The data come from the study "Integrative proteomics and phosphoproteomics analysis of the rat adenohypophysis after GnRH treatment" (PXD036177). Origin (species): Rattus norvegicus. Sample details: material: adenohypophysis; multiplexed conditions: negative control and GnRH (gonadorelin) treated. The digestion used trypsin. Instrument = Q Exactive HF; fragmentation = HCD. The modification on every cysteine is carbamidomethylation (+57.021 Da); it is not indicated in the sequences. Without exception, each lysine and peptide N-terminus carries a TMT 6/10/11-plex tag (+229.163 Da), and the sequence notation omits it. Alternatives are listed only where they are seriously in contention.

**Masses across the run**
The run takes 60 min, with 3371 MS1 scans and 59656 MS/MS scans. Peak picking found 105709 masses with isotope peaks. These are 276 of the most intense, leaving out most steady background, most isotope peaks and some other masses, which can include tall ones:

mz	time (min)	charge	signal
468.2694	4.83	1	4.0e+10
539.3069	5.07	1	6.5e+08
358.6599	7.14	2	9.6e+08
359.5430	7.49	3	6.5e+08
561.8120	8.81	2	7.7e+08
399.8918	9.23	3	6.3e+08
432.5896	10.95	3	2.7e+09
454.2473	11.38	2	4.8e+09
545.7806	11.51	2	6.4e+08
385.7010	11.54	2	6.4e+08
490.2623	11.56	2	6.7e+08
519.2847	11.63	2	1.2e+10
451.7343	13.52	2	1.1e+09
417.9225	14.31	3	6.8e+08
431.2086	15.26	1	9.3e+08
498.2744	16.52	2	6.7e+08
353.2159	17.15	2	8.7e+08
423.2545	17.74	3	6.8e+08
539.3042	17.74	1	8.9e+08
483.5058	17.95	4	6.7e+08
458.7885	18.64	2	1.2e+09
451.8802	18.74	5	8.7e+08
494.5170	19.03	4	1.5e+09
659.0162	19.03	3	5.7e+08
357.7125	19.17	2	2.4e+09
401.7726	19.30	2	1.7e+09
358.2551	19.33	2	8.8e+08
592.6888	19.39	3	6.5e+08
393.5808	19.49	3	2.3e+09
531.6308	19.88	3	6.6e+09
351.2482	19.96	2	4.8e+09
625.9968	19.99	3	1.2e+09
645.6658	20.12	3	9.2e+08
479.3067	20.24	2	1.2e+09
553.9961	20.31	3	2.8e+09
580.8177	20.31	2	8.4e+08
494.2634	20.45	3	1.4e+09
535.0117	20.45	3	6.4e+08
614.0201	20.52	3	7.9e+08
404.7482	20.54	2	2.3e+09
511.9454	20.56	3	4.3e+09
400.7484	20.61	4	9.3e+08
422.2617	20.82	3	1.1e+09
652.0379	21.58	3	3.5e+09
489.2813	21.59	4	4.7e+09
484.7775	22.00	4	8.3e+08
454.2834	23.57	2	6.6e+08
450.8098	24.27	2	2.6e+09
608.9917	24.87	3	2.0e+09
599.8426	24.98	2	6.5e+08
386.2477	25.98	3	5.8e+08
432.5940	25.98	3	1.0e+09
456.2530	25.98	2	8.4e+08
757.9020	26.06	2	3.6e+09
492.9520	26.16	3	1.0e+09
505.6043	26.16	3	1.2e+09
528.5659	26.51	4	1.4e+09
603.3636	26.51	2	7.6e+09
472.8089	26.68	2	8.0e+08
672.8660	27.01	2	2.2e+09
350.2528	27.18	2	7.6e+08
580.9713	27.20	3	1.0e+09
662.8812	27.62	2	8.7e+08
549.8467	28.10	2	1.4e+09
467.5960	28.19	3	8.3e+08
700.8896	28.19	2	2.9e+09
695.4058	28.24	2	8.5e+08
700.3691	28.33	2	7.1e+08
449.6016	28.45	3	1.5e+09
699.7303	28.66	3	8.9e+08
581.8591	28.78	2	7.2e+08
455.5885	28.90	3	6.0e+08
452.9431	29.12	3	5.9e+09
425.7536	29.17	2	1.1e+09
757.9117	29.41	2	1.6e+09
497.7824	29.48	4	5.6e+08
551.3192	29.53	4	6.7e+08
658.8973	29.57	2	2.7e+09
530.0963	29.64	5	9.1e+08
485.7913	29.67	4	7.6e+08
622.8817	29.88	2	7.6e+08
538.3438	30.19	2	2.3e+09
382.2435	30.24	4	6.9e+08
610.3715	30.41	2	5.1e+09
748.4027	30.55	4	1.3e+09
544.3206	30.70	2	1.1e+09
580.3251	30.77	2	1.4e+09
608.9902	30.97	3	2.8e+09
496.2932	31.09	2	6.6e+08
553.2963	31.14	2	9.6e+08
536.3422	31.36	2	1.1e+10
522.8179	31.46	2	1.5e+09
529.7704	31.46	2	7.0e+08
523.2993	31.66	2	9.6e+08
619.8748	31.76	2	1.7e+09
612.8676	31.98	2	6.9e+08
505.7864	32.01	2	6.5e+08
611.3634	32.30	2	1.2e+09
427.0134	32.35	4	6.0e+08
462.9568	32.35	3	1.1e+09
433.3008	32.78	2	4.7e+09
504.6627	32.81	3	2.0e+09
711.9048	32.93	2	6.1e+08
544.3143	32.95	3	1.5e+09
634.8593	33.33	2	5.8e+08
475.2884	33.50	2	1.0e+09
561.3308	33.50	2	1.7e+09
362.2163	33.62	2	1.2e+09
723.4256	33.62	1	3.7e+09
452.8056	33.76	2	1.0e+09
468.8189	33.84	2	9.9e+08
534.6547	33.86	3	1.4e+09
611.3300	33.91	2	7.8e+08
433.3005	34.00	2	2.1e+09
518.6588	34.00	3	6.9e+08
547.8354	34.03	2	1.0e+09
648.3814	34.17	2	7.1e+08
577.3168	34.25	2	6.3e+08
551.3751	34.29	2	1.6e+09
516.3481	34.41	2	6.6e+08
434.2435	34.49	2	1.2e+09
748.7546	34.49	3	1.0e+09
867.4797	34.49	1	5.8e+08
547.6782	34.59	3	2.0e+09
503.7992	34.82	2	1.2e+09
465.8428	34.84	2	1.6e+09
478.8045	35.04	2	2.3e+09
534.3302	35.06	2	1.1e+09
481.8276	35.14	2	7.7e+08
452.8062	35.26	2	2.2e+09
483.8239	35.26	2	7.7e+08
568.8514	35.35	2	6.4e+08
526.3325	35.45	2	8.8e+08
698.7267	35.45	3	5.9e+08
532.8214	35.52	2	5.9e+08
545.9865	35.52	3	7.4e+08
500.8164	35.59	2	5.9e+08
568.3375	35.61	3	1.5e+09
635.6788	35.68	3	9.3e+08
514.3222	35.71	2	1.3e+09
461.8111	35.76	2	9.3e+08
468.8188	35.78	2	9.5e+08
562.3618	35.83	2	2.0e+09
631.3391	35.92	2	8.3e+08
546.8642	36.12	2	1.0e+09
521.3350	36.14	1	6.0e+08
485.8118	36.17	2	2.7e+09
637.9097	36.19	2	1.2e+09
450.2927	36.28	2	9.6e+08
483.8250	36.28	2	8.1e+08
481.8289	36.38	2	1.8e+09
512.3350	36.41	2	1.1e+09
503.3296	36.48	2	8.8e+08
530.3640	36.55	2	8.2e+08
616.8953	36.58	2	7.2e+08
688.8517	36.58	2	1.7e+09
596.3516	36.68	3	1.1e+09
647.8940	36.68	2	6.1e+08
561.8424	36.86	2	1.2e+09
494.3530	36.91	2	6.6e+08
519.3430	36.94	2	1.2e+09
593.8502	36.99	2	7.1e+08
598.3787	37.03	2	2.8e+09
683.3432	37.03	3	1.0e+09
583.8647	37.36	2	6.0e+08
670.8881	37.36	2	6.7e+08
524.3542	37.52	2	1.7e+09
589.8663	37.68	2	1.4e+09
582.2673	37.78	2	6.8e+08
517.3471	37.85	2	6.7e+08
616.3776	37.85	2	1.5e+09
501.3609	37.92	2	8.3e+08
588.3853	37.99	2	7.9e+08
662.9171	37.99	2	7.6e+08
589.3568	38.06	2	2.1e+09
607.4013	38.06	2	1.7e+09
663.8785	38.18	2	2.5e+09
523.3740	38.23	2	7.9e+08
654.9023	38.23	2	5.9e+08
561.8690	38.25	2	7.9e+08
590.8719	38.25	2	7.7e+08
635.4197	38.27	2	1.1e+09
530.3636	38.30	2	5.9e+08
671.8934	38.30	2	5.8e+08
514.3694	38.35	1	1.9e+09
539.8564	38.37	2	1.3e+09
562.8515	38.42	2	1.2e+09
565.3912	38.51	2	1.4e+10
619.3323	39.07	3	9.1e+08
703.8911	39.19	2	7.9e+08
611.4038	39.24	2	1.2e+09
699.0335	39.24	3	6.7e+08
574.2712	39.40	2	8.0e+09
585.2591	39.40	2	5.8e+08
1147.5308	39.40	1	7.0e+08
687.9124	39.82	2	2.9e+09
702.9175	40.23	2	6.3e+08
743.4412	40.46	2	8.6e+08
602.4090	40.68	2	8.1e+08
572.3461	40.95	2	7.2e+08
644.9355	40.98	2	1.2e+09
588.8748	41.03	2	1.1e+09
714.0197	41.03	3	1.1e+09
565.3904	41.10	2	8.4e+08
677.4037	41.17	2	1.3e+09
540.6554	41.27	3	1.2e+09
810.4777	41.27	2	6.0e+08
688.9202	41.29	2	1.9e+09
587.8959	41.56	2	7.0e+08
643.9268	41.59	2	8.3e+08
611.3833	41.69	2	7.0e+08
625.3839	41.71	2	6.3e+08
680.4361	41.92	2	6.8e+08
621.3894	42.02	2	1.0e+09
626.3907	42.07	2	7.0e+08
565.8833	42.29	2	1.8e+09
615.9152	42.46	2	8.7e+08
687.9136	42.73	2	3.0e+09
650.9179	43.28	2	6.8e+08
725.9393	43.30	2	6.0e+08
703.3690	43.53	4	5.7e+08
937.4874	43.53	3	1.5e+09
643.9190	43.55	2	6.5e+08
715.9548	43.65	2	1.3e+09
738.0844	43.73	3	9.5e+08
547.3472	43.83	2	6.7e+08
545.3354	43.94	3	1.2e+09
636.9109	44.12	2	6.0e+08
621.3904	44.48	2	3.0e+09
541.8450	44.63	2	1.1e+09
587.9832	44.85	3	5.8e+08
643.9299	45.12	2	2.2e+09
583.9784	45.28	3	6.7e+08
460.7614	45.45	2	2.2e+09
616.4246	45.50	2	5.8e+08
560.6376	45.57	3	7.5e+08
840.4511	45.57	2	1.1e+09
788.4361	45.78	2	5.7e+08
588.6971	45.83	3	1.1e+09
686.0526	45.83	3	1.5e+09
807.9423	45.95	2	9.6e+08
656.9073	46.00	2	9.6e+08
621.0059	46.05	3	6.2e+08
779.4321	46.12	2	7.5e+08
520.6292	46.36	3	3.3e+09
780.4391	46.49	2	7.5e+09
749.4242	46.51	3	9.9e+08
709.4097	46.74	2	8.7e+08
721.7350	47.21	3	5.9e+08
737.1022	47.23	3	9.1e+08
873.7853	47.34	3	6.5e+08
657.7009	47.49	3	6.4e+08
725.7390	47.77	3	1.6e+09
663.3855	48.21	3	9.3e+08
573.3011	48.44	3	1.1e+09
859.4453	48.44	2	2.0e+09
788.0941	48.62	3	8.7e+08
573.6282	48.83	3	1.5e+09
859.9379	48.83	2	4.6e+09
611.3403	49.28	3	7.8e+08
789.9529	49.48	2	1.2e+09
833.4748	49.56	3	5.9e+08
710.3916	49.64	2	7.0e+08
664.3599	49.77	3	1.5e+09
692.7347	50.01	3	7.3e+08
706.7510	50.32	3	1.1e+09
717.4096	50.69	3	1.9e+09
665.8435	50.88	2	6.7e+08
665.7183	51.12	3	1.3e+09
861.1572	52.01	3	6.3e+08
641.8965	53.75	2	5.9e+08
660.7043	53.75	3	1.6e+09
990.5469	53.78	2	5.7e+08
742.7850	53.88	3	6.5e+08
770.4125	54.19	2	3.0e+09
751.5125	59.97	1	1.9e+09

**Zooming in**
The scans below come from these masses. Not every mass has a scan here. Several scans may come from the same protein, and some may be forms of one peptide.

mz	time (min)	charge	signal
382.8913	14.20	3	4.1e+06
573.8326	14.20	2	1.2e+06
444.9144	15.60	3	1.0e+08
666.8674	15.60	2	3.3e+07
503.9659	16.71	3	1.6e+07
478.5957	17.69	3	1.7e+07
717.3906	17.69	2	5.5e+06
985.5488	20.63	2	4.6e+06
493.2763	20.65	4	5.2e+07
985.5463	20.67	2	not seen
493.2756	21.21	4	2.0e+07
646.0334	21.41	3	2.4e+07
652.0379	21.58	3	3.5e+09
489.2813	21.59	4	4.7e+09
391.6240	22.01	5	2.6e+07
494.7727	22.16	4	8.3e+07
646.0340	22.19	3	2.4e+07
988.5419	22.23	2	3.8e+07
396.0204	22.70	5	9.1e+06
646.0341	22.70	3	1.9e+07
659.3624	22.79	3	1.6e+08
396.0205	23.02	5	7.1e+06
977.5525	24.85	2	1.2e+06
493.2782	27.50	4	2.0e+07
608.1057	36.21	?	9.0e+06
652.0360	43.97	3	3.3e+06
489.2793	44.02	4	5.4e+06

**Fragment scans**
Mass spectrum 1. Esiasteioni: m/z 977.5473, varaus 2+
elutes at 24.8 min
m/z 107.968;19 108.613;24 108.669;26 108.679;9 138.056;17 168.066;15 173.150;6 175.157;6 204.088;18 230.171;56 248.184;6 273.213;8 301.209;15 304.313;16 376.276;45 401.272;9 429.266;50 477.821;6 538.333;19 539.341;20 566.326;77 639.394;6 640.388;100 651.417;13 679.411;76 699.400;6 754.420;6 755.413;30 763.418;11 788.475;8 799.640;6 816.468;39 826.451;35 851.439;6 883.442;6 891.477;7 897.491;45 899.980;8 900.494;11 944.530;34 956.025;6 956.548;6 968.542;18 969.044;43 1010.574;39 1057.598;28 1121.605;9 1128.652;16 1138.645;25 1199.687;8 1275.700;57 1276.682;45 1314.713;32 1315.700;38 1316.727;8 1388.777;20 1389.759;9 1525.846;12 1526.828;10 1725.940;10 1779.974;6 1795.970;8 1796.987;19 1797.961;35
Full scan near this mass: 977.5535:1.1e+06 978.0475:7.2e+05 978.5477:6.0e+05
Top candidate: AQHLHQLAADTYK (very strong, 99%)
From: Somatotropin (Gh1, P01244)
Annotation: y1 (376.276), y2 (539.341), y3 (640.388), y4 (755.413), y5 (826.451), y6 (897.491), y7 (1010.574), y9 (1275.700), y10 (1388.777), y11 (1525.846), y11++ (763.418), b1 (301.209), b2 (429.266), b3 (566.326), b4 (679.411), b5 (816.468), b6 (944.530), b8 (1128.652), b9 (1199.687), b10 (1314.713), y8-NH3 (1121.605), y11-H2O++ (754.420), a1 (273.213), a2 (401.272), a3 (538.333), a4 (651.417), a5 (788.475), p-H2O++ (968.542), p-NH3++ (969.044), whole tag (230.171)

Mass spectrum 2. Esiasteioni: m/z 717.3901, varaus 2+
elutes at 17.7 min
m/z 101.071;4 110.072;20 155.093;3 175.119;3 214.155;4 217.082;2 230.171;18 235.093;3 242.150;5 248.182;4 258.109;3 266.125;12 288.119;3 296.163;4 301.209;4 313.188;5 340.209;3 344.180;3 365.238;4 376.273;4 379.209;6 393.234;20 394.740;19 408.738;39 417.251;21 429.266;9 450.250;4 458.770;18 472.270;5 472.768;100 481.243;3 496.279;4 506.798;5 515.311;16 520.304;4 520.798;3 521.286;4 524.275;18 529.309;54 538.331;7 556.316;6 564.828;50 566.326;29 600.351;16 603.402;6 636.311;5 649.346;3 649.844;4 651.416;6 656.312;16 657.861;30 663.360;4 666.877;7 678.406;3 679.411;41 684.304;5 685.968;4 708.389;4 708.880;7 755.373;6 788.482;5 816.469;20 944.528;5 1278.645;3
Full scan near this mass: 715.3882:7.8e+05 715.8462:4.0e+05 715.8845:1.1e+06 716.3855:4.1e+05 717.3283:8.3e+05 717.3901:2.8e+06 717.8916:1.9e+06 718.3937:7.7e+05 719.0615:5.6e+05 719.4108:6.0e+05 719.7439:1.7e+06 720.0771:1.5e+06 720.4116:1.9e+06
Against scan 1, the neutral mass is about 520.31 Da lighter. The peaks in common include scan 1's b1, b2, b3, b4, b5 and b6. Shifted by that mass: scan 1's y4 to 235.093 (y2 here), y9 to 755.373 (y7 here).
Top candidate: AQHLHQLAADT (very strong, 99%)
From: Somatotropin (Gh1, P01244)
Annotation: y2 (235.093), y7 (755.373), b1 (301.209), b2 (429.266), b3 (566.326), b4 (679.411), b5 (816.469), b5++ (408.738), b6 (944.528), b6++ (472.768), b7++ (529.309), b8++ (564.828), b9++ (600.351), b10++ (657.861), y2-H2O (217.082), y3-H2O (288.119), b7-H2O++ (520.304), b7-NH3++ (520.798), b8-NH3++ (556.316), b10-NH3++ (649.346), a3 (538.331), a4 (651.416), p-H2O++ (708.389), p-NH3++ (708.880), int(QL-CO) (214.155), int(QL) (242.150), int(AAD) (258.109), int(QH) (266.125), int(QLA) (313.188), int(QHL) (379.209), int(HQLA) (450.250), Q immonium (101.071), H immonium (110.072), whole tag (230.171), b10-NH3++ M+1 (649.844)

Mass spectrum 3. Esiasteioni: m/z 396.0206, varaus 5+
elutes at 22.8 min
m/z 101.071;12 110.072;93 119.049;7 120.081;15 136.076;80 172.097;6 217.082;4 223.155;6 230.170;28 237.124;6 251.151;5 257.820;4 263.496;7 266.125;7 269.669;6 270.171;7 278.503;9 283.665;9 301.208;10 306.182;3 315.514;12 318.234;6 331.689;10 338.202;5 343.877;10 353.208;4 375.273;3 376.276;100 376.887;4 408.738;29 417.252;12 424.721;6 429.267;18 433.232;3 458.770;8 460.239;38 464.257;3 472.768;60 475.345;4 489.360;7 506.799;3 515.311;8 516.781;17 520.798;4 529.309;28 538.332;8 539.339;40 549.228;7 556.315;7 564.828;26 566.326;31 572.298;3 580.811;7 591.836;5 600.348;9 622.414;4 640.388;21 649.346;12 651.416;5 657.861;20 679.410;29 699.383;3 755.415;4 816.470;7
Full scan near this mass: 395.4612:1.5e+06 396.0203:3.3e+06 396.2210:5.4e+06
Against scan 1, the neutral mass is about 21.99 Da heavier. Recurring here: scan 1's b1, b2, b3, b4, b5, y1, y2 and y3.
Top candidate: AQHLHQLAADTYK + a sodium ion in place of a proton (+21.982 Da) (site open) (strong, 90%)
From: Somatotropin (Gh1, P01244)
Annotation: y1 (376.276), y2 (539.339), y2++ (270.171), y3 (640.388), y5++ (424.721), y6++ (460.239), y7++ (516.781), y8++ (580.811), y9++ (649.346), y9+++ (433.232), b1 (301.208), b2 (429.267), b3 (566.326), b3++ (283.665), b4 (679.410), b5 (816.470), b5++ (408.738), b6++ (472.768), b6+++ (315.514), b7++ (529.309), b7+++ (353.208), b8++ (564.828), b8+++ (376.887), b9++ (600.348), y8-NH3++ (572.298), b6-NH3++ (464.257), b7-NH3++ (520.798), b8-NH3++ (556.315), b9-NH3++ (591.836), a3 (538.332), a4 (651.416), int(HL-CO) (223.155), int(HL) (251.151), int(QH) (266.125), Q immonium (101.071), H immonium (110.072), Y immonium (136.076), whole tag (230.170)

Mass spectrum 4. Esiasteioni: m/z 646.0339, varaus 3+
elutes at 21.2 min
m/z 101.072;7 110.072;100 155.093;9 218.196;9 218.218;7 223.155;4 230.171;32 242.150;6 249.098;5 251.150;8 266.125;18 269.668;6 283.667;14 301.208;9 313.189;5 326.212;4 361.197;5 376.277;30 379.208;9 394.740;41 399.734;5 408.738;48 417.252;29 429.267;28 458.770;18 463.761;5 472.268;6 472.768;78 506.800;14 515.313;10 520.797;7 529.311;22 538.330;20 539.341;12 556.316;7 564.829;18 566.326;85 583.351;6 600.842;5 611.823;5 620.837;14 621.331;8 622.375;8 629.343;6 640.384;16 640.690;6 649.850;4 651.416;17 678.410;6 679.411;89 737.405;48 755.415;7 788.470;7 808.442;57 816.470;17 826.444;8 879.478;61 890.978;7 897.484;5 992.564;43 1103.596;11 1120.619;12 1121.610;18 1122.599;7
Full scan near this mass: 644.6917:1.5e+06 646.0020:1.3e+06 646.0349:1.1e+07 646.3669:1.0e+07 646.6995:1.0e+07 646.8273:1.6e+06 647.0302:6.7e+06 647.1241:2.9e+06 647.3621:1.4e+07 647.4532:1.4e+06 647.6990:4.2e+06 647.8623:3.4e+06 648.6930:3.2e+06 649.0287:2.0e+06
Against scan 1, the neutral mass is about 18.00 Da lighter. Recurring here: that scan's b1, b2, b3, b4, b5, y1, y2 and y3. Moved by the same mass: scan 1's y4 to 737.405, y5 to 808.442, y6 to 879.478, y7 to 992.564.
Top candidate: AQHLHQLAAD[-18.0106]TYK (moderate, 75%); or AQHLHQLAADT[-18.0106]YK (very weak, 10%)
The site of the modification is ambiguous.
From: Somatotropin (Gh1, P01244)
Annotation for the leading candidate: y1 (376.277), y2 (539.341), y3 (640.384), y4 (737.405), y5 (808.442), y6 (879.478), y7 (992.564), y8 (1120.619), y9++ (629.343), b1 (301.208), b2 (429.267), b3 (566.326), b3++ (283.667), b4 (679.411), b5 (816.470), b5++ (408.738), b6++ (472.768), b7++ (529.311), b8++ (564.829), y3-H2O (622.375), y8-NH3 (1103.596), y9-NH3++ (620.837), b5-H2O++ (399.734), b6-H2O++ (463.761), b7-NH3++ (520.797), b8-NH3++ (556.316), a3 (538.330), a4 (651.416), a5 (788.470), int(HL-CO) (223.155), int(QL) (242.150), int(HL) (251.150), int(QH) (266.125), int(QLA) (313.189), int(QHL) (379.208), Q immonium (101.072), H immonium (110.072), whole tag (230.171)

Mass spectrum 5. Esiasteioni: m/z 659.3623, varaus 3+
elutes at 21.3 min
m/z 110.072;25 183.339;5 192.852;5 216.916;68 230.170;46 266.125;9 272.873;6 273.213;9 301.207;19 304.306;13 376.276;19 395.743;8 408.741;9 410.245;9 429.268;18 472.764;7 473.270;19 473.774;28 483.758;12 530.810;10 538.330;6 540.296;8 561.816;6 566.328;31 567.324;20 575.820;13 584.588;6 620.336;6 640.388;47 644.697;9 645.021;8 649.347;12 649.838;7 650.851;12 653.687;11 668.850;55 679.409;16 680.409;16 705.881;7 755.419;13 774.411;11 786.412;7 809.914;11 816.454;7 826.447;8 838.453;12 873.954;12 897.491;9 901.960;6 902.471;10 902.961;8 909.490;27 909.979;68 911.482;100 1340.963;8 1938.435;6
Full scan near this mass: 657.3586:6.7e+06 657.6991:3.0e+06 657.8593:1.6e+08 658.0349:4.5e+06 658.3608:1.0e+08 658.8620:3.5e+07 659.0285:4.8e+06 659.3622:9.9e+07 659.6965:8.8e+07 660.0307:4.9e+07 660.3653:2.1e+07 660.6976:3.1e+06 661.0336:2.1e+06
Top candidate: none found

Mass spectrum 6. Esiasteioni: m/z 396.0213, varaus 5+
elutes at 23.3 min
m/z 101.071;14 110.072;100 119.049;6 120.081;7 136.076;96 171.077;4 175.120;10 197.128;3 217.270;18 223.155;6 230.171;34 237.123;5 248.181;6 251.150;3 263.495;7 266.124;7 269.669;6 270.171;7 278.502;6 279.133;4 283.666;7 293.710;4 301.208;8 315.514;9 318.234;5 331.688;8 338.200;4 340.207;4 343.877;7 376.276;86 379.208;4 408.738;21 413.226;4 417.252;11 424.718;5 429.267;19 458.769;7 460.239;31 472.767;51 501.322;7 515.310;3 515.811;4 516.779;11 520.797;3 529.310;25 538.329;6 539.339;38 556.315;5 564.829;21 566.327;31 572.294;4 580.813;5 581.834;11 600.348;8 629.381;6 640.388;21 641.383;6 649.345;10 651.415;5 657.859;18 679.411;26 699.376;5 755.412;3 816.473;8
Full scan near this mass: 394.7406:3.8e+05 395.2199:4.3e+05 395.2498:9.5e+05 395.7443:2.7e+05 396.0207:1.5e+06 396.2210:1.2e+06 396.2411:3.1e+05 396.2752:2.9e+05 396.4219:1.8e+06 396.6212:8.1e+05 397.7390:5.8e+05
Same precursor as scan 3. The peaks in common include scan 3's y2, y2++, y3, y5++, y6++, y7++, y8++ and y9++.
Top candidate: AQHLHQLAADTYK plus a sodium ion in place of a proton (+21.982 Da), site not determined (strong, 90%)
From: Somatotropin (Gh1, P01244)
Annotation: y1 (376.276), y2 (539.339), y2++ (270.171), y3 (640.388), y5++ (424.718), y6++ (460.239), y7++ (516.779), y8++ (580.813), y9++ (649.345), b1 (301.208), b2 (429.267), b3 (566.327), b3++ (283.666), b4 (679.411), b4++ (340.207), b5 (816.473), b5++ (408.738), b6++ (472.767), b6+++ (315.514), b7++ (529.310), b8++ (564.829), b9++ (600.348), y8-NH3++ (572.294), b7-NH3++ (520.797), b8-NH3++ (556.315), a3 (538.329), a4 (651.415), int(HL-CO) (223.155), int(HL) (251.150), int(QH) (266.124), int(QHL) (379.208), Q immonium (101.071), H immonium (110.072), Y immonium (136.076), whole tag (230.171)

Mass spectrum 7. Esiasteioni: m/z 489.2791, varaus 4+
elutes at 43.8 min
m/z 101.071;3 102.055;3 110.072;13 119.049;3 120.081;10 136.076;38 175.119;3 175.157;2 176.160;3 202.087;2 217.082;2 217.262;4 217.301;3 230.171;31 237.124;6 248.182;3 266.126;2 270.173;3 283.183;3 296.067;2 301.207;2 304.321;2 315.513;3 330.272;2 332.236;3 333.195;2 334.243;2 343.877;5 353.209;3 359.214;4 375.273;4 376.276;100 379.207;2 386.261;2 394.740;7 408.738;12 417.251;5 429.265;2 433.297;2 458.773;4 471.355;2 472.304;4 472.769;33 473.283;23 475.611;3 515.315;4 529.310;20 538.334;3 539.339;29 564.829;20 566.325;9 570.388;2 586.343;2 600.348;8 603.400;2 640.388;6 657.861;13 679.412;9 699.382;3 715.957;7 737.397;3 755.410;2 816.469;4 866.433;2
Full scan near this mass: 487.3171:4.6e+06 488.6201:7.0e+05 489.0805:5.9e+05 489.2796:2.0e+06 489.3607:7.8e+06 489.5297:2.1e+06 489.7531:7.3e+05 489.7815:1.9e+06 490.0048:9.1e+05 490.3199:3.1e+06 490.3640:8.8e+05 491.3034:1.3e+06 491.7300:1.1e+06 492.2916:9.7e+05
The same neutral mass as scan 1, in a different charge state, but 19 min later. Recurring here: that scan's b2, b3, b4, b5, y1, y2, y3 and y4.
Top candidate: AQHLHQLAADTYK (very strong, 99%)
From: Somatotropin (Gh1, P01244)
Annotation: y1 (376.276), y2 (539.339), y2++ (270.173), y3 (640.388), y4 (755.410), b1 (301.207), b2 (429.265), b3 (566.325), b4 (679.412), b5 (816.469), b5++ (408.738), b6++ (472.769), b6+++ (315.513), b7++ (529.310), b7+++ (353.209), b8++ (564.829), b9++ (600.348), b10++ (657.861), y4-H2O (737.397), b11-H2O++ (699.382), a3 (538.334), int(DT) (217.082), int(QH) (266.126), int(QHL) (379.207), Q immonium (101.071), H immonium (110.072), Y immonium (136.076), whole tag (230.171)

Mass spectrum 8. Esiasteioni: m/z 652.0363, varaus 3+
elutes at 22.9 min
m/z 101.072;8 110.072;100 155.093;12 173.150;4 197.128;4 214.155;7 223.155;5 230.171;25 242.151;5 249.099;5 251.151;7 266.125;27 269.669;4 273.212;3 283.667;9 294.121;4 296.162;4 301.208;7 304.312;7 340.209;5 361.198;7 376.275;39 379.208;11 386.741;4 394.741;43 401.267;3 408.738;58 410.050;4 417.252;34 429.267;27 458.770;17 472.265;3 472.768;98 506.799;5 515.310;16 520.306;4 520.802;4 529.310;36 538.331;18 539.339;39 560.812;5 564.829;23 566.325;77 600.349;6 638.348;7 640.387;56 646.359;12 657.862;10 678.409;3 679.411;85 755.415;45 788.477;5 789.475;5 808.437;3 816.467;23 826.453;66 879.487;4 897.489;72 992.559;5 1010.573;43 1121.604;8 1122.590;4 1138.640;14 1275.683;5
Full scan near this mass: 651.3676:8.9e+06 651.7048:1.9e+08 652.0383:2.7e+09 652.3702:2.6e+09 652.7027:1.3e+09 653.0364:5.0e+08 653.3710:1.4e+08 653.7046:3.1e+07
Same neutral mass as scan 7, in a different charge state, but 21 min earlier. The peaks in common include scan 7's b7++, b8++, b9++, b10++, y1, y2, y3 and y4.
Top candidate: AQHLHQLAADTYK (very strong, 99%)
From: Somatotropin (Gh1, P01244)
Annotation: y1 (376.275), y2 (539.339), y3 (640.387), y4 (755.415), y5 (826.453), y6 (897.489), y7 (1010.573), y8 (1138.640), y9 (1275.683), y9++ (638.348), b1 (301.208), b2 (429.267), b3 (566.325), b3++ (283.667), b4 (679.411), b4++ (340.209), b5 (816.467), b5++ (408.738), b6++ (472.768), b7++ (529.310), b8++ (564.829), b9++ (600.349), b10++ (657.862), y5-H2O (808.437), y6-H2O (879.487), y7-H2O (992.559), y8-NH3 (1121.604), y8-H2O++ (560.812), b7-H2O++ (520.306), b7-NH3++ (520.802), a1 (273.212), a2 (401.267), a3 (538.331), a5 (788.477), p-NH3+++ (646.359), int(QL-CO) (214.155), int(HL-CO) (223.155), int(QL) (242.151), int(HL) (251.151), int(QH) (266.125), int(QHL) (379.208), Q immonium (101.072), H immonium (110.072), whole tag (230.171), a5 M+1 (789.475)

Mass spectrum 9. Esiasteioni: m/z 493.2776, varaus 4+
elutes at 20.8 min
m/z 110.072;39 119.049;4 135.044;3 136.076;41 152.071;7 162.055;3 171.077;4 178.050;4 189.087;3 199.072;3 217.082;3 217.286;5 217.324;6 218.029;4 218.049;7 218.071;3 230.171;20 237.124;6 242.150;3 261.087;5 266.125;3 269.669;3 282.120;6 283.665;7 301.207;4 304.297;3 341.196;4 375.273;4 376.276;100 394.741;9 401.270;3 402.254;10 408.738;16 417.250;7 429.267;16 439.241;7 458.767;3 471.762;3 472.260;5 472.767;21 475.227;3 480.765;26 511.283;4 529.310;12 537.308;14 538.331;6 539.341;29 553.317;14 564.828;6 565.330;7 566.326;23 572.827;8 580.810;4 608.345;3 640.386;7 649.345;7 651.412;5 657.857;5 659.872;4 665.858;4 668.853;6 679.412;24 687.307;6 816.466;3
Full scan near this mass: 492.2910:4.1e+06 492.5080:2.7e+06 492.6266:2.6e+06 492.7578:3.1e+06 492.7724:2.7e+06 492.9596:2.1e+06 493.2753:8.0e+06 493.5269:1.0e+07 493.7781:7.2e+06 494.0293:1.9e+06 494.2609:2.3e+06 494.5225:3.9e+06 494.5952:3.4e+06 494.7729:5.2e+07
Top candidate: no reliable match

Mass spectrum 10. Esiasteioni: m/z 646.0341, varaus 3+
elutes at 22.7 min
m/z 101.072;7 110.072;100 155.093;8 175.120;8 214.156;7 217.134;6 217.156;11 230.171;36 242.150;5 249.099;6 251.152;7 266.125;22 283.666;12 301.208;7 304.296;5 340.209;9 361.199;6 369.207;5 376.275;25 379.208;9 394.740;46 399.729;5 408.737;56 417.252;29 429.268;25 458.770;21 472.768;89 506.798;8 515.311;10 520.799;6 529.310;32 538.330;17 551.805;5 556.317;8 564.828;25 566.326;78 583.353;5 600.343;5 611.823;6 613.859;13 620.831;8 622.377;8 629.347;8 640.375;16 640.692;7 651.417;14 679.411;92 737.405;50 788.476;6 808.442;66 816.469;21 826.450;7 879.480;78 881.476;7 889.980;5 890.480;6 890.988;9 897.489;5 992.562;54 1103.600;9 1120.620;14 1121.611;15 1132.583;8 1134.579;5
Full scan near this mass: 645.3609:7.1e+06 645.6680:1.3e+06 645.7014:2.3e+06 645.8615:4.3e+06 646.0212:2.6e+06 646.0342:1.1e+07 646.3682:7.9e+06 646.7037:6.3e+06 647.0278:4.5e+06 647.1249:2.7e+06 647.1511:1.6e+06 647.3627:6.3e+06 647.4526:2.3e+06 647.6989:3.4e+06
Relative to scan 1, this peptide measures about 18.00 Da lighter. Recurring here: that scan's b1, b2, b3, b4, b5 and y1. Shifted by that mass: that scan's y3 to 622.377, y4 to 737.405, y5 to 808.442, y6 to 879.480, y7 to 992.562.
Top candidate: AQHLHQLAADT[-18.0106]YK (moderate, 80%); or AQHLHQLAAD[-18.0106]TYK (very weak, 5%)
The site of the modification is ambiguous.
From: Somatotropin (Gh1, P01244)
Annotation for the leading candidate: y1 (376.275), y3 (622.377), y4 (737.405), y4++ (369.207), y5 (808.442), y6 (879.480), y7 (992.562), y8 (1120.620), y9++ (629.347), b1 (301.208), b2 (429.268), b3 (566.326), b3++ (283.666), b4 (679.411), b4++ (340.209), b5 (816.469), b5++ (408.737), b6++ (472.768), b7++ (529.310), b8++ (564.828), b9++ (600.343), y8-NH3 (1103.600), y8-H2O++ (551.805), y9-NH3++ (620.831), b5-H2O++ (399.729), b7-NH3++ (520.799), b8-NH3++ (556.317), a3 (538.330), a4 (651.417), a5 (788.476), int(QL-CO) (214.156), int(QL) (242.150), int(HL) (251.152), int(QH) (266.125), int(QHL) (379.208), Q immonium (101.072), H immonium (110.072), whole tag (230.171)

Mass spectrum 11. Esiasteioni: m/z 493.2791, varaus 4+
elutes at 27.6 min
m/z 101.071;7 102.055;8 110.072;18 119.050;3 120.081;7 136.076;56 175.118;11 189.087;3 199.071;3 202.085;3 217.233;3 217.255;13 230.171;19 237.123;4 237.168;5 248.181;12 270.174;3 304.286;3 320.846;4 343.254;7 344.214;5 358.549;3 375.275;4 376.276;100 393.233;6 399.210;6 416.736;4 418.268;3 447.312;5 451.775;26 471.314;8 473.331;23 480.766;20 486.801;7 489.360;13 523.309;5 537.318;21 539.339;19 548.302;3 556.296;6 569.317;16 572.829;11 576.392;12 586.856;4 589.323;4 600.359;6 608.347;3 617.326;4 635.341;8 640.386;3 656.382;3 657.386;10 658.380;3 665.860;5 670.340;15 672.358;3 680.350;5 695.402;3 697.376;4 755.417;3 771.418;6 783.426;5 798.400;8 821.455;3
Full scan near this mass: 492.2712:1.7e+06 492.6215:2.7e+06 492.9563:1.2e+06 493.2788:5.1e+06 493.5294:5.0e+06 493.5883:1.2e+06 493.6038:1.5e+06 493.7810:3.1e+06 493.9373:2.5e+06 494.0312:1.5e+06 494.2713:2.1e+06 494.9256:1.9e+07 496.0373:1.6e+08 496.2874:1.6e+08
Compared with scan 7, the neutral mass is about 16.00 Da heavier. The peaks in common include that scan's y1, y2, y2++, y3 and y4. Shifted by that mass, divided by the ion's charge: scan 7's b4 to 695.402, b5++ to 416.736, b6++ to 480.766, b6+++ to 320.846, b8++ to 572.829.
Top candidate: AQH[+15.9949]LHQLAADTYK (moderate, 65%); or AQHLH[+15.9949]QLAADTYK (very weak, 5%)
The site of the modification is ambiguous.
From: Somatotropin (Gh1, P01244), if the peptide is right
Annotation for the leading candidate: y1 (376.276), y2 (539.339), y2++ (270.174), y3 (640.386), y4 (755.417), y11++ (771.418), b4 (695.402), b5++ (416.736), b6++ (480.766), b6+++ (320.846), b8++ (572.829), b9++ (608.347), b10++ (665.860), Q immonium (101.071), H immonium (110.072), Y immonium (136.076), whole tag (230.171)

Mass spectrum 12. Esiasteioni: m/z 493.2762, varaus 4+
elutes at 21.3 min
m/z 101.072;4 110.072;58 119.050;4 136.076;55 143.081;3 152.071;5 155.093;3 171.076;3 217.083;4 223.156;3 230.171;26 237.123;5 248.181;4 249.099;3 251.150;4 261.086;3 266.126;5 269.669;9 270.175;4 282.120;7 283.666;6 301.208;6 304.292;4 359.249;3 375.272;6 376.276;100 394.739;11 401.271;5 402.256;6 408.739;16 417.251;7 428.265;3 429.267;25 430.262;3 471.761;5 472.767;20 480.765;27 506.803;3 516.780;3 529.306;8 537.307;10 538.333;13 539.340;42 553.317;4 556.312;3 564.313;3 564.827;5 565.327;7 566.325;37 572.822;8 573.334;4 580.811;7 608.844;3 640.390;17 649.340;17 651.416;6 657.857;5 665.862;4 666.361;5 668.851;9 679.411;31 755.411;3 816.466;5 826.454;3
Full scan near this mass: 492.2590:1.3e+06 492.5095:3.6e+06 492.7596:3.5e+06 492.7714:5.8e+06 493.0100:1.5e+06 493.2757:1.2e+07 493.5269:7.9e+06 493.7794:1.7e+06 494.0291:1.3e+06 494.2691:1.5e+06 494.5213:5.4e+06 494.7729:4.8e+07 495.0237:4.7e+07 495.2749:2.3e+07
Top candidate: unidentified

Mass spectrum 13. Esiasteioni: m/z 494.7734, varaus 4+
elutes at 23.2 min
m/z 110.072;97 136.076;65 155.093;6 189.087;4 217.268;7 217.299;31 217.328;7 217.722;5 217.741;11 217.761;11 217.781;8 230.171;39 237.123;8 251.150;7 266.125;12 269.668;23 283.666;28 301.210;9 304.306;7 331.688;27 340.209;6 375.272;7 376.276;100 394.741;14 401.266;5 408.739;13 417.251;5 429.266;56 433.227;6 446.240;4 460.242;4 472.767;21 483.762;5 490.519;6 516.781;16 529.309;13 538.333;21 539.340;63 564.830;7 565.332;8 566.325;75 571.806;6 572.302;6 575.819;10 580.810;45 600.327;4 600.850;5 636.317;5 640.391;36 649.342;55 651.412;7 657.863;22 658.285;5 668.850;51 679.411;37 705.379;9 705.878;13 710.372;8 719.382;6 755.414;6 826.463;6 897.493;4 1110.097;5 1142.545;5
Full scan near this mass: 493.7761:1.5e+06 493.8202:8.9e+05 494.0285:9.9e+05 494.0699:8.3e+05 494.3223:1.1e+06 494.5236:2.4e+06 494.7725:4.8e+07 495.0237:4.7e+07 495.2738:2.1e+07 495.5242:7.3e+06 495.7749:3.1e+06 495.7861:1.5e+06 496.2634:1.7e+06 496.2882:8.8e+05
The same neutral mass and time as scan 3, whose b8++, y2, y3, y6++, y7++, y8++, y9++ and y9+++ recur. So this is probably the same peptide, although on its own this scan gives no match.
Top candidate: none found

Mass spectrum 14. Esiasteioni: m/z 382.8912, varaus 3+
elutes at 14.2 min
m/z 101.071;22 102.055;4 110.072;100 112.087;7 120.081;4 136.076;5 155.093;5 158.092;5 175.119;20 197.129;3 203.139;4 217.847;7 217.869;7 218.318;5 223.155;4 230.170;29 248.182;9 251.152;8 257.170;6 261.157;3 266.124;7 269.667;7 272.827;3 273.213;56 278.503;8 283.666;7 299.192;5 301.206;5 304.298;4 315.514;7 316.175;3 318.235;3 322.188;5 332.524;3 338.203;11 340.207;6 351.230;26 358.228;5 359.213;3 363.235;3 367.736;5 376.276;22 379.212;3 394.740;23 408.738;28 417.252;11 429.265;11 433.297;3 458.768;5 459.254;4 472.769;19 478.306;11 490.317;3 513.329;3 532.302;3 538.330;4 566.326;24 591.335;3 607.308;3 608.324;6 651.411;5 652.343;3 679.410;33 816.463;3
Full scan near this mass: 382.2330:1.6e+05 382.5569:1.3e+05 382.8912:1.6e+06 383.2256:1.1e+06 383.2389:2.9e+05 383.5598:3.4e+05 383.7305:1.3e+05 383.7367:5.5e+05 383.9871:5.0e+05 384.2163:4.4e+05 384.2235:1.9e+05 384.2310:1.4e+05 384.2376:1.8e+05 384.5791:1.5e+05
Compared with scan 2, this peptide measures about 287.11 Da lighter. The peaks in common include scan 2's b1, b2, b3, b4, b5, b5++ and b6++.
Top candidate: AQHLHQLA (strong, 95%)
From: Somatotropin (Gh1, P01244)
Annotation: y2 (203.139), b1 (301.206), b2 (429.265), b3 (566.326), b3++ (283.666), b4 (679.410), b4++ (340.207), b5 (816.463), b5++ (408.738), b6++ (472.769), a1 (273.213), a3 (538.330), a4 (651.411), int(HL-CO) (223.155), int(HL) (251.152), int(QH) (266.124), Q immonium (101.071), H immonium (110.072), whole tag (230.170)

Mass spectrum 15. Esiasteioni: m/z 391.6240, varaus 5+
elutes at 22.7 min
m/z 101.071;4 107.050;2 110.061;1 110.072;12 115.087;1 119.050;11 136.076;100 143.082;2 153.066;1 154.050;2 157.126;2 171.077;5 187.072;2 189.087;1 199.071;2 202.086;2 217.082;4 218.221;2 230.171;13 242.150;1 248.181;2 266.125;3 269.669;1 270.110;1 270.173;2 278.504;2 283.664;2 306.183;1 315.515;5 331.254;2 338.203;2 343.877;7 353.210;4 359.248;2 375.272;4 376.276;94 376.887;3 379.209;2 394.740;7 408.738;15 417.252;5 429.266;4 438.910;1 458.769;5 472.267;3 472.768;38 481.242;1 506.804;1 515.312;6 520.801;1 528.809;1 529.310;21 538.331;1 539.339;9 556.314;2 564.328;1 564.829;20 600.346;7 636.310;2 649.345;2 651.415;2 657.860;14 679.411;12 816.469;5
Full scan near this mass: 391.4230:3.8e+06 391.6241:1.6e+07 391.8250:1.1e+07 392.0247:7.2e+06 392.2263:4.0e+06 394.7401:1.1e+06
Same neutral mass as scan 8, in a different charge state and at about the same time. Shared peaks include scan 8's b5++, b6++, b7++, b8++, b9++, b10++, y1 and y2.
Top candidate: AQHLHQLAADTYK (very strong, 99%)
From: Somatotropin (Gh1, P01244)
Annotation: y1 (376.276), y2 (539.339), y2++ (270.173), b2 (429.266), b3++ (283.664), b4 (679.411), b5 (816.469), b5++ (408.738), b6++ (472.768), b6+++ (315.515), b7++ (529.310), b7+++ (353.210), b8++ (564.829), b8+++ (376.887), b9++ (600.346), b10++ (657.860), b10+++ (438.910), y1-NH3 (359.248), b7-NH3++ (520.801), b8-NH3++ (556.314), b10-NH3++ (649.345), a3 (538.331), a4 (651.415), int(AA-CO) (115.087), int(AA) (143.082), int(AD) (187.072), int(DT-CO) (189.087), int(DT-H2O) (199.071), int(DT) (217.082), int(QL) (242.150), int(QH) (266.125), int(QHL) (379.209), Q immonium (101.071), H immonium (110.072), Y immonium (136.076), whole tag (230.171)

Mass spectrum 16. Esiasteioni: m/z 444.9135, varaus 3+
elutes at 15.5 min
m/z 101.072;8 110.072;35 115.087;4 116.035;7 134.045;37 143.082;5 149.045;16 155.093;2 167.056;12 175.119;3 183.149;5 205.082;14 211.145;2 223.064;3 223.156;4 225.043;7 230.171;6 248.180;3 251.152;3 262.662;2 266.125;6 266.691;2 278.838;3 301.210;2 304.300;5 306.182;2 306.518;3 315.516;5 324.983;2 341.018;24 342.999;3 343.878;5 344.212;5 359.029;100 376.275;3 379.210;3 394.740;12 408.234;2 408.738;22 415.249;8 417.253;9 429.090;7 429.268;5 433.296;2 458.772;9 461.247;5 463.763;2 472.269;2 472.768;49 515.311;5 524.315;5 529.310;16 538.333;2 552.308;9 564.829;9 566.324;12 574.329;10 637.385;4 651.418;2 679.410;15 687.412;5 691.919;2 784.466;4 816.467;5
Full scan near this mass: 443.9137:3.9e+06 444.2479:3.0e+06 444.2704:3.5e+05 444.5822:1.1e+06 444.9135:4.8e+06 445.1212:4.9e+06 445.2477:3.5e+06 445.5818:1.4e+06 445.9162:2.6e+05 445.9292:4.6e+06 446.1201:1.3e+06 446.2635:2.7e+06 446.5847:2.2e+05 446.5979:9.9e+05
Relative to scan 2, this peptide measures about 101.05 Da lighter. Shared peaks include that scan's b2, b3, b4, b5, b5++, b6++, b7++ and b8++. Shifted by that mass: scan 2's y2 to 134.045 (y1 here).
Top candidate: AQHLHQLAAD (very strong, 99%)
From: Somatotropin (Gh1, P01244)
Annotation: y1 (134.045), y2 (205.082), b1 (301.210), b2 (429.268), b3 (566.324), b4 (679.410), b5 (816.467), b5++ (408.738), b6++ (472.768), b7++ (529.310), b8++ (564.829), y1-H2O (116.035), b6-H2O++ (463.763), a3 (538.333), a4 (651.418), int(QHL) (379.210), Q immonium (101.072), H immonium (110.072), whole tag (230.171)

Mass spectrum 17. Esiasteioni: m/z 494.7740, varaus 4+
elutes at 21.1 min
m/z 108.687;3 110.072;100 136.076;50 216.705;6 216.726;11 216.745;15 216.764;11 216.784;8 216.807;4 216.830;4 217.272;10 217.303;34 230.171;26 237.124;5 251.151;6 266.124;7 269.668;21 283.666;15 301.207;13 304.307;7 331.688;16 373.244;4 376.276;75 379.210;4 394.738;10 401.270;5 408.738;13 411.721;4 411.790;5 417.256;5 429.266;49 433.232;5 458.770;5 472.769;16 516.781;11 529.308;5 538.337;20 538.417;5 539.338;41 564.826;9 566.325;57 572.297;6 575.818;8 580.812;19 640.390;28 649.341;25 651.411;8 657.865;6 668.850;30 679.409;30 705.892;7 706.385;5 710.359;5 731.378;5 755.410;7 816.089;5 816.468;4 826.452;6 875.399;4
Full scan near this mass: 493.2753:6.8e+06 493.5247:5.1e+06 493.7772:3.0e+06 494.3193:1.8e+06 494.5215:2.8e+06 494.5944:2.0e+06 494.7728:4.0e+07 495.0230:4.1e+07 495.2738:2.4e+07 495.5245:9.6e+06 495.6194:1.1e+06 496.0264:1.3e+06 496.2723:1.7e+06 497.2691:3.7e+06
Top candidate: no confident match

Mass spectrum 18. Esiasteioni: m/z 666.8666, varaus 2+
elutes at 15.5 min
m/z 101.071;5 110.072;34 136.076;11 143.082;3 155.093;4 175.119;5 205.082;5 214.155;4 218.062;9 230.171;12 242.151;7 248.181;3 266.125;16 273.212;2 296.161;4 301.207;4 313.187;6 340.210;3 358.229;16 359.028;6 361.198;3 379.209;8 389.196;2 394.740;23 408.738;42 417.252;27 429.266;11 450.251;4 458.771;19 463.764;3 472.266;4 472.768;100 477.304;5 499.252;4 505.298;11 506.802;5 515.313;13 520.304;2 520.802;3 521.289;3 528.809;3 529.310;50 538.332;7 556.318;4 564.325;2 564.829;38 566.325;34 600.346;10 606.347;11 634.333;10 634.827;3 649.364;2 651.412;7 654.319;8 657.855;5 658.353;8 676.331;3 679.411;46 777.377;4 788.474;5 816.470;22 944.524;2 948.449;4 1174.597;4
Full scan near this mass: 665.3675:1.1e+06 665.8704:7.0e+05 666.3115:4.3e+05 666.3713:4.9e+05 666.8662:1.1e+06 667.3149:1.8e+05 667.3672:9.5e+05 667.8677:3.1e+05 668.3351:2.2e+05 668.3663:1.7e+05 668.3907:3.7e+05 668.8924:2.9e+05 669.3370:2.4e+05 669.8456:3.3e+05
Same neutral mass as scan 16, at another charge and at about the same time. Recurring here: scan 16's b3, b4, b5, b5++, b6++, b7++, b8++ and y2.
Top candidate: AQHLHQLAAD (very strong, 99%)
From: Somatotropin (Gh1, P01244)
Annotation: y2 (205.082), y6 (654.319), b1 (301.207), b2 (429.266), b3 (566.325), b4 (679.411), b5 (816.470), b5++ (408.738), b6 (944.524), b6++ (472.768), b7++ (529.310), b8++ (564.829), b9++ (600.346), y5-H2O (499.252), b6-H2O++ (463.764), b7-H2O++ (520.304), b7-NH3++ (520.802), b8-NH3++ (556.318), a1 (273.212), a3 (538.332), a4 (651.412), a5 (788.474), p-H2O++ (657.855), p-NH3++ (658.353), int(AA) (143.082), int(QL-CO) (214.155), int(QL) (242.151), int(QH) (266.125), int(QLA) (313.187), int(QHL) (379.209), Q immonium (101.071), H immonium (110.072), whole tag (230.171)

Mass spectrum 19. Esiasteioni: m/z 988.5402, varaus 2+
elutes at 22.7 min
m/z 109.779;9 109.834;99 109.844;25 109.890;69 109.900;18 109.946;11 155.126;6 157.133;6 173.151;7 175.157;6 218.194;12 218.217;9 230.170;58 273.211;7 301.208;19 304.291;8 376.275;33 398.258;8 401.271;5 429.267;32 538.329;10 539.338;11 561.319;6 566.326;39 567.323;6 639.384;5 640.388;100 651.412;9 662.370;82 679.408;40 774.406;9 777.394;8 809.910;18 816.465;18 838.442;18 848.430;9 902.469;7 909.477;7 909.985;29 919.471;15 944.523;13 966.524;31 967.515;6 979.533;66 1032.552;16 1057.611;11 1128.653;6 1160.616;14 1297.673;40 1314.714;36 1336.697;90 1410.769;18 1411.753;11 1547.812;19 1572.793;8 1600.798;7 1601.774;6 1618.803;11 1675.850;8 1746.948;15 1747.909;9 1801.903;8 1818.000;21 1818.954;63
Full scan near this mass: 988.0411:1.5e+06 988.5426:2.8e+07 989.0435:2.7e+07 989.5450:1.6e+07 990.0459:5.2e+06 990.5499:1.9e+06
Same neutral mass as scan 3, in a different charge state and at about the same time. Recurring here: that scan's b1, b2, b3, b4, b5, y1, y2 and y3.
Top candidate: AQHLHQLAADTYK, carrying a sodium ion in place of a proton (+21.982 Da) at an undetermined site (strong, 90%)
From: Somatotropin (Gh1, P01244)
Annotation: y1 (376.275), y2 (539.338), y3 (640.388), y4 (777.394), y5 (848.430), y6 (919.471), y7 (1032.552), y8 (1160.616), y9 (1297.673), y10 (1410.769), y11 (1547.812), y11++ (774.406), y12 (1675.850), y12++ (838.442), b1 (301.208), b2 (429.267), b3 (566.326), b4 (679.408), b5 (816.465), b6 (944.523), b7 (1057.611), b8 (1128.653), b10 (1336.697), b12 (1600.798), a1 (273.211), a2 (401.271), a3 (538.329), a4 (651.412), p-H2O++ (979.533), whole tag (230.170)

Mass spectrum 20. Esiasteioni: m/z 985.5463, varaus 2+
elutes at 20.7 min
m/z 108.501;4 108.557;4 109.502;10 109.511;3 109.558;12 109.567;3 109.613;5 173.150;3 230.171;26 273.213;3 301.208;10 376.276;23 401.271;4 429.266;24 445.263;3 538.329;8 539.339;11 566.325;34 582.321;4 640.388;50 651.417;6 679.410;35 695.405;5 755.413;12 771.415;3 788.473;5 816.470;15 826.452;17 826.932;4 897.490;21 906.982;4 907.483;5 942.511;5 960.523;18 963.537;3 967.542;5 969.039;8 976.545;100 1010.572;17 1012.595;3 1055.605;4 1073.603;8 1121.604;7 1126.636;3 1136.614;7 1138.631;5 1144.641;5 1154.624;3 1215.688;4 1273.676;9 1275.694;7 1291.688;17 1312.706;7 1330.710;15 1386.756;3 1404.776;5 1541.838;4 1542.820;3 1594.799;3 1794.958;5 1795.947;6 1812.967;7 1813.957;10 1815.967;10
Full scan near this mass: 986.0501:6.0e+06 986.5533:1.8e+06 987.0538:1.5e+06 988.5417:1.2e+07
Compared with scan 7, this peptide measures about 15.99 Da heavier. Recurring here: that scan's b1, b2, b3, b4, y1, y2, y3 and y4.
Top candidate: AQHLH[+15.9949]QLAADTYK (weak, 55%)
From: Somatotropin (Gh1, P01244), if the peptide is right
Annotation: y1 (376.276), y2 (539.339), y3 (640.388), y4 (755.413), y5 (826.452), y6 (897.490), y7 (1010.572), y8 (1138.631), y9 (1291.688), y10 (1404.776), y11 (1541.838), y11++ (771.415), b1 (301.208), b2 (429.266), b3 (566.325), b4 (679.410), b6 (960.523), b7 (1073.603), b8 (1144.641), b9 (1215.688), b10 (1330.710), y8-NH3 (1121.604), y9-H2O (1273.676), y10-H2O (1386.756), y12-NH3++ (826.932), b6-H2O (942.511), b7-H2O (1055.605), b8-H2O (1126.636), b10-H2O (1312.706), a1 (273.213), a2 (401.271), a3 (538.329), a4 (651.417), p-H2O++ (976.545), whole tag (230.171)

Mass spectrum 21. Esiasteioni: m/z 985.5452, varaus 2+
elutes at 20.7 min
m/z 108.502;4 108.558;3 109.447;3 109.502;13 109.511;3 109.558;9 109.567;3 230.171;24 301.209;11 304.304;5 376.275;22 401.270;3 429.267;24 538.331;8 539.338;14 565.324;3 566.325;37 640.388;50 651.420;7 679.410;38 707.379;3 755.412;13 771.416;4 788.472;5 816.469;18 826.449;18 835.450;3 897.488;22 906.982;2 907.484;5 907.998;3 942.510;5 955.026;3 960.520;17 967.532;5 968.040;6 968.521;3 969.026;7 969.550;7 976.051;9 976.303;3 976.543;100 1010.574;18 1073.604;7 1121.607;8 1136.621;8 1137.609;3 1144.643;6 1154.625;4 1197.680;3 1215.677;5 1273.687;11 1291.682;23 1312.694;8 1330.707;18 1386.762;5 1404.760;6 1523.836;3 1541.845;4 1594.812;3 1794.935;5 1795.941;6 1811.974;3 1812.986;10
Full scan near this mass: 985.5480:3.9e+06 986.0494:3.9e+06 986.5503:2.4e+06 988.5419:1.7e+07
Top candidate: no reliable match

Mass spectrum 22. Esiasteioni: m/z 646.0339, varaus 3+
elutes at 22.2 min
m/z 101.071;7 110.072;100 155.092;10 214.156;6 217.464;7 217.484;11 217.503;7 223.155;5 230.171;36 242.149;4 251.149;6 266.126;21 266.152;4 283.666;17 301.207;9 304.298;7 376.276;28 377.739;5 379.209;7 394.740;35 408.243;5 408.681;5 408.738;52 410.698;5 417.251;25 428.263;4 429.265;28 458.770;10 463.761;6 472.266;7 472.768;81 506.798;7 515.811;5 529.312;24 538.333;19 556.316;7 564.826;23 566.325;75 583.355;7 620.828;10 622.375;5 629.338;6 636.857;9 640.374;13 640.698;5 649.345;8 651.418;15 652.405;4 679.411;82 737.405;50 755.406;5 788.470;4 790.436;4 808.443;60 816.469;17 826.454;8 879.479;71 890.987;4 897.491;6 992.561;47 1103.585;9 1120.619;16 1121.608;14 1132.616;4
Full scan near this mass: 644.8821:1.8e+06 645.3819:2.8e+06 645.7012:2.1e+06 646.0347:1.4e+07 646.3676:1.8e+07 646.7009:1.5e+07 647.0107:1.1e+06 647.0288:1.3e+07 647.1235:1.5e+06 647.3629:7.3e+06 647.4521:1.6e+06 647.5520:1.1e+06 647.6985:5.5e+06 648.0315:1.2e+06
Relative to scan 1, this peptide measures about 18.00 Da lighter. Recurring here: scan 1's b1, b2, b3, b4, b5 and y1. Moved by the same mass: scan 1's y3 to 622.375, y4 to 737.405, y5 to 808.443, y6 to 879.479, y7 to 992.561.
Top candidate: AQHLHQLAADT[-18.0106]YK (moderate, 80%); or AQHLHQLAAD[-18.0106]TYK (very weak, 5%)
The site of the modification is ambiguous.
From: Somatotropin (Gh1, P01244)
Annotation for the leading candidate: y1 (376.276), y3 (622.375), y4 (737.405), y5 (808.443), y6 (879.479), y7 (992.561), y8 (1120.619), y9++ (629.338), b1 (301.207), b2 (429.265), b3 (566.325), b3++ (283.666), b4 (679.411), b5 (816.469), b5++ (408.738), b6++ (472.768), b7++ (529.312), b8++ (564.826), y5-H2O (790.436), y8-NH3 (1103.585), y9-NH3++ (620.828), b6-H2O++ (463.761), b8-NH3++ (556.316), b10-NH3++ (649.345), a3 (538.333), a4 (651.418), a5 (788.470), int(QL-CO) (214.156), int(HL-CO) (223.155), int(QL) (242.149), int(HL) (251.149), int(QH) (266.126), int(QHL) (379.209), Q immonium (101.071), H immonium (110.072), whole tag (230.171)

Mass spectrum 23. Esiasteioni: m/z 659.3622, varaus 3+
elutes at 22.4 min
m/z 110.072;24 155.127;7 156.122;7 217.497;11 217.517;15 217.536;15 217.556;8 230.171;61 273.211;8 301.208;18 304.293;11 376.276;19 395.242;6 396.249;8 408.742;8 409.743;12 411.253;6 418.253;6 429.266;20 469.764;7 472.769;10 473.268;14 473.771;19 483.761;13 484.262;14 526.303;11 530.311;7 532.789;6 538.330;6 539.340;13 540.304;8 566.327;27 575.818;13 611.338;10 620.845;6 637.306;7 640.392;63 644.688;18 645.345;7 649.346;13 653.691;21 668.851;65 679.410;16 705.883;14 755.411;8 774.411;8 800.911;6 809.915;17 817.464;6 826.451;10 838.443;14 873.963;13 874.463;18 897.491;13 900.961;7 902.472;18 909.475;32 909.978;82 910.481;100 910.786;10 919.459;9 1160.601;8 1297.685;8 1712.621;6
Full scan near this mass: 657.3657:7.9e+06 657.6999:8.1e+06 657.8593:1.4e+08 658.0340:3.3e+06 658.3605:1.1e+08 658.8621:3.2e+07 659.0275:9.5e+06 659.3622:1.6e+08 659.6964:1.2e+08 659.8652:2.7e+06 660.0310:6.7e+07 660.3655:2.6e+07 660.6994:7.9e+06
The same neutral mass and time as scan 3, whose b2, b3, b4, b5++, b6++, y2, y3 and y9++ are here too. So this is probably the same peptide, though this scan can't settle it alone.
Top candidate: unidentified

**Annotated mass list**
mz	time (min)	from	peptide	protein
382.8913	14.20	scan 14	AQHLHQLA	Gh1
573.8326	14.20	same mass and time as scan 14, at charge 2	AQHLHQLA	Gh1
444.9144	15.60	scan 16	AQHLHQLAAD	Gh1
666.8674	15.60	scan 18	AQHLHQLAAD	Gh1
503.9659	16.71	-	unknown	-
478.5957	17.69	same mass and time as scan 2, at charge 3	AQHLHQLAADT	Gh1
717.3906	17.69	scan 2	AQHLHQLAADT	Gh1
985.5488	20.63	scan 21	unknown	-
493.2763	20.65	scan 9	unknown	-
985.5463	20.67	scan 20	AQHLH[+15.9949]QLAADTYK (uncertain)	Gh1, if the peptide is right
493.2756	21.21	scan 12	unknown	-
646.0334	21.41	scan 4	AQHLHQLAAD[-18.0106]TYK (site uncertain)	Gh1
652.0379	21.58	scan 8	AQHLHQLAADTYK	Gh1
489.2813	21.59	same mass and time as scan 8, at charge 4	AQHLHQLAADTYK	Gh1
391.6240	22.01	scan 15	AQHLHQLAADTYK	Gh1
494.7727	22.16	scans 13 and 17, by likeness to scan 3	AQHLHQLAADTYK + a sodium ion in place of a proton (+21.982 Da) (site open)	Gh1
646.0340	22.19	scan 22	AQHLHQLAADT[-18.0106]YK (site uncertain)	Gh1
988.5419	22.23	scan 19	AQHLHQLAADTYK and a sodium ion in place of a proton (+21.982 Da), position not fixed by the fragments	Gh1
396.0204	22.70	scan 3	AQHLHQLAADTYK plus a sodium ion in place of a proton (+21.982 Da), site not determined	Gh1
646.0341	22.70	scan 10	AQHLHQLAADT[-18.0106]YK (site uncertain)	Gh1
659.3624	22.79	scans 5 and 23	unknown	-
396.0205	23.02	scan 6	AQHLHQLAADTYK with a sodium ion in place of a proton (+21.982 Da); the site is not settled	Gh1
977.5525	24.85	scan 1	AQHLHQLAADTYK	Gh1
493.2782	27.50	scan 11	AQH[+15.9949]LHQLAADTYK (uncertain)	Gh1, if the peptide is right
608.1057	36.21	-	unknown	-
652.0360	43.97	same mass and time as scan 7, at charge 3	AQHLHQLAADTYK	Gh1
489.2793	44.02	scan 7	AQHLHQLAADTYK	Gh1

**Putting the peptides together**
- Scans 1, 2, 3, 4, 6, 7, 8, 10, 14, 15, 16, 18, 19 and 22: 4 peptides of Somatotropin (Gh1, P01244). These scans cover residues 43-55 of its 216 residues. Scans 11 and 20 may belong here too.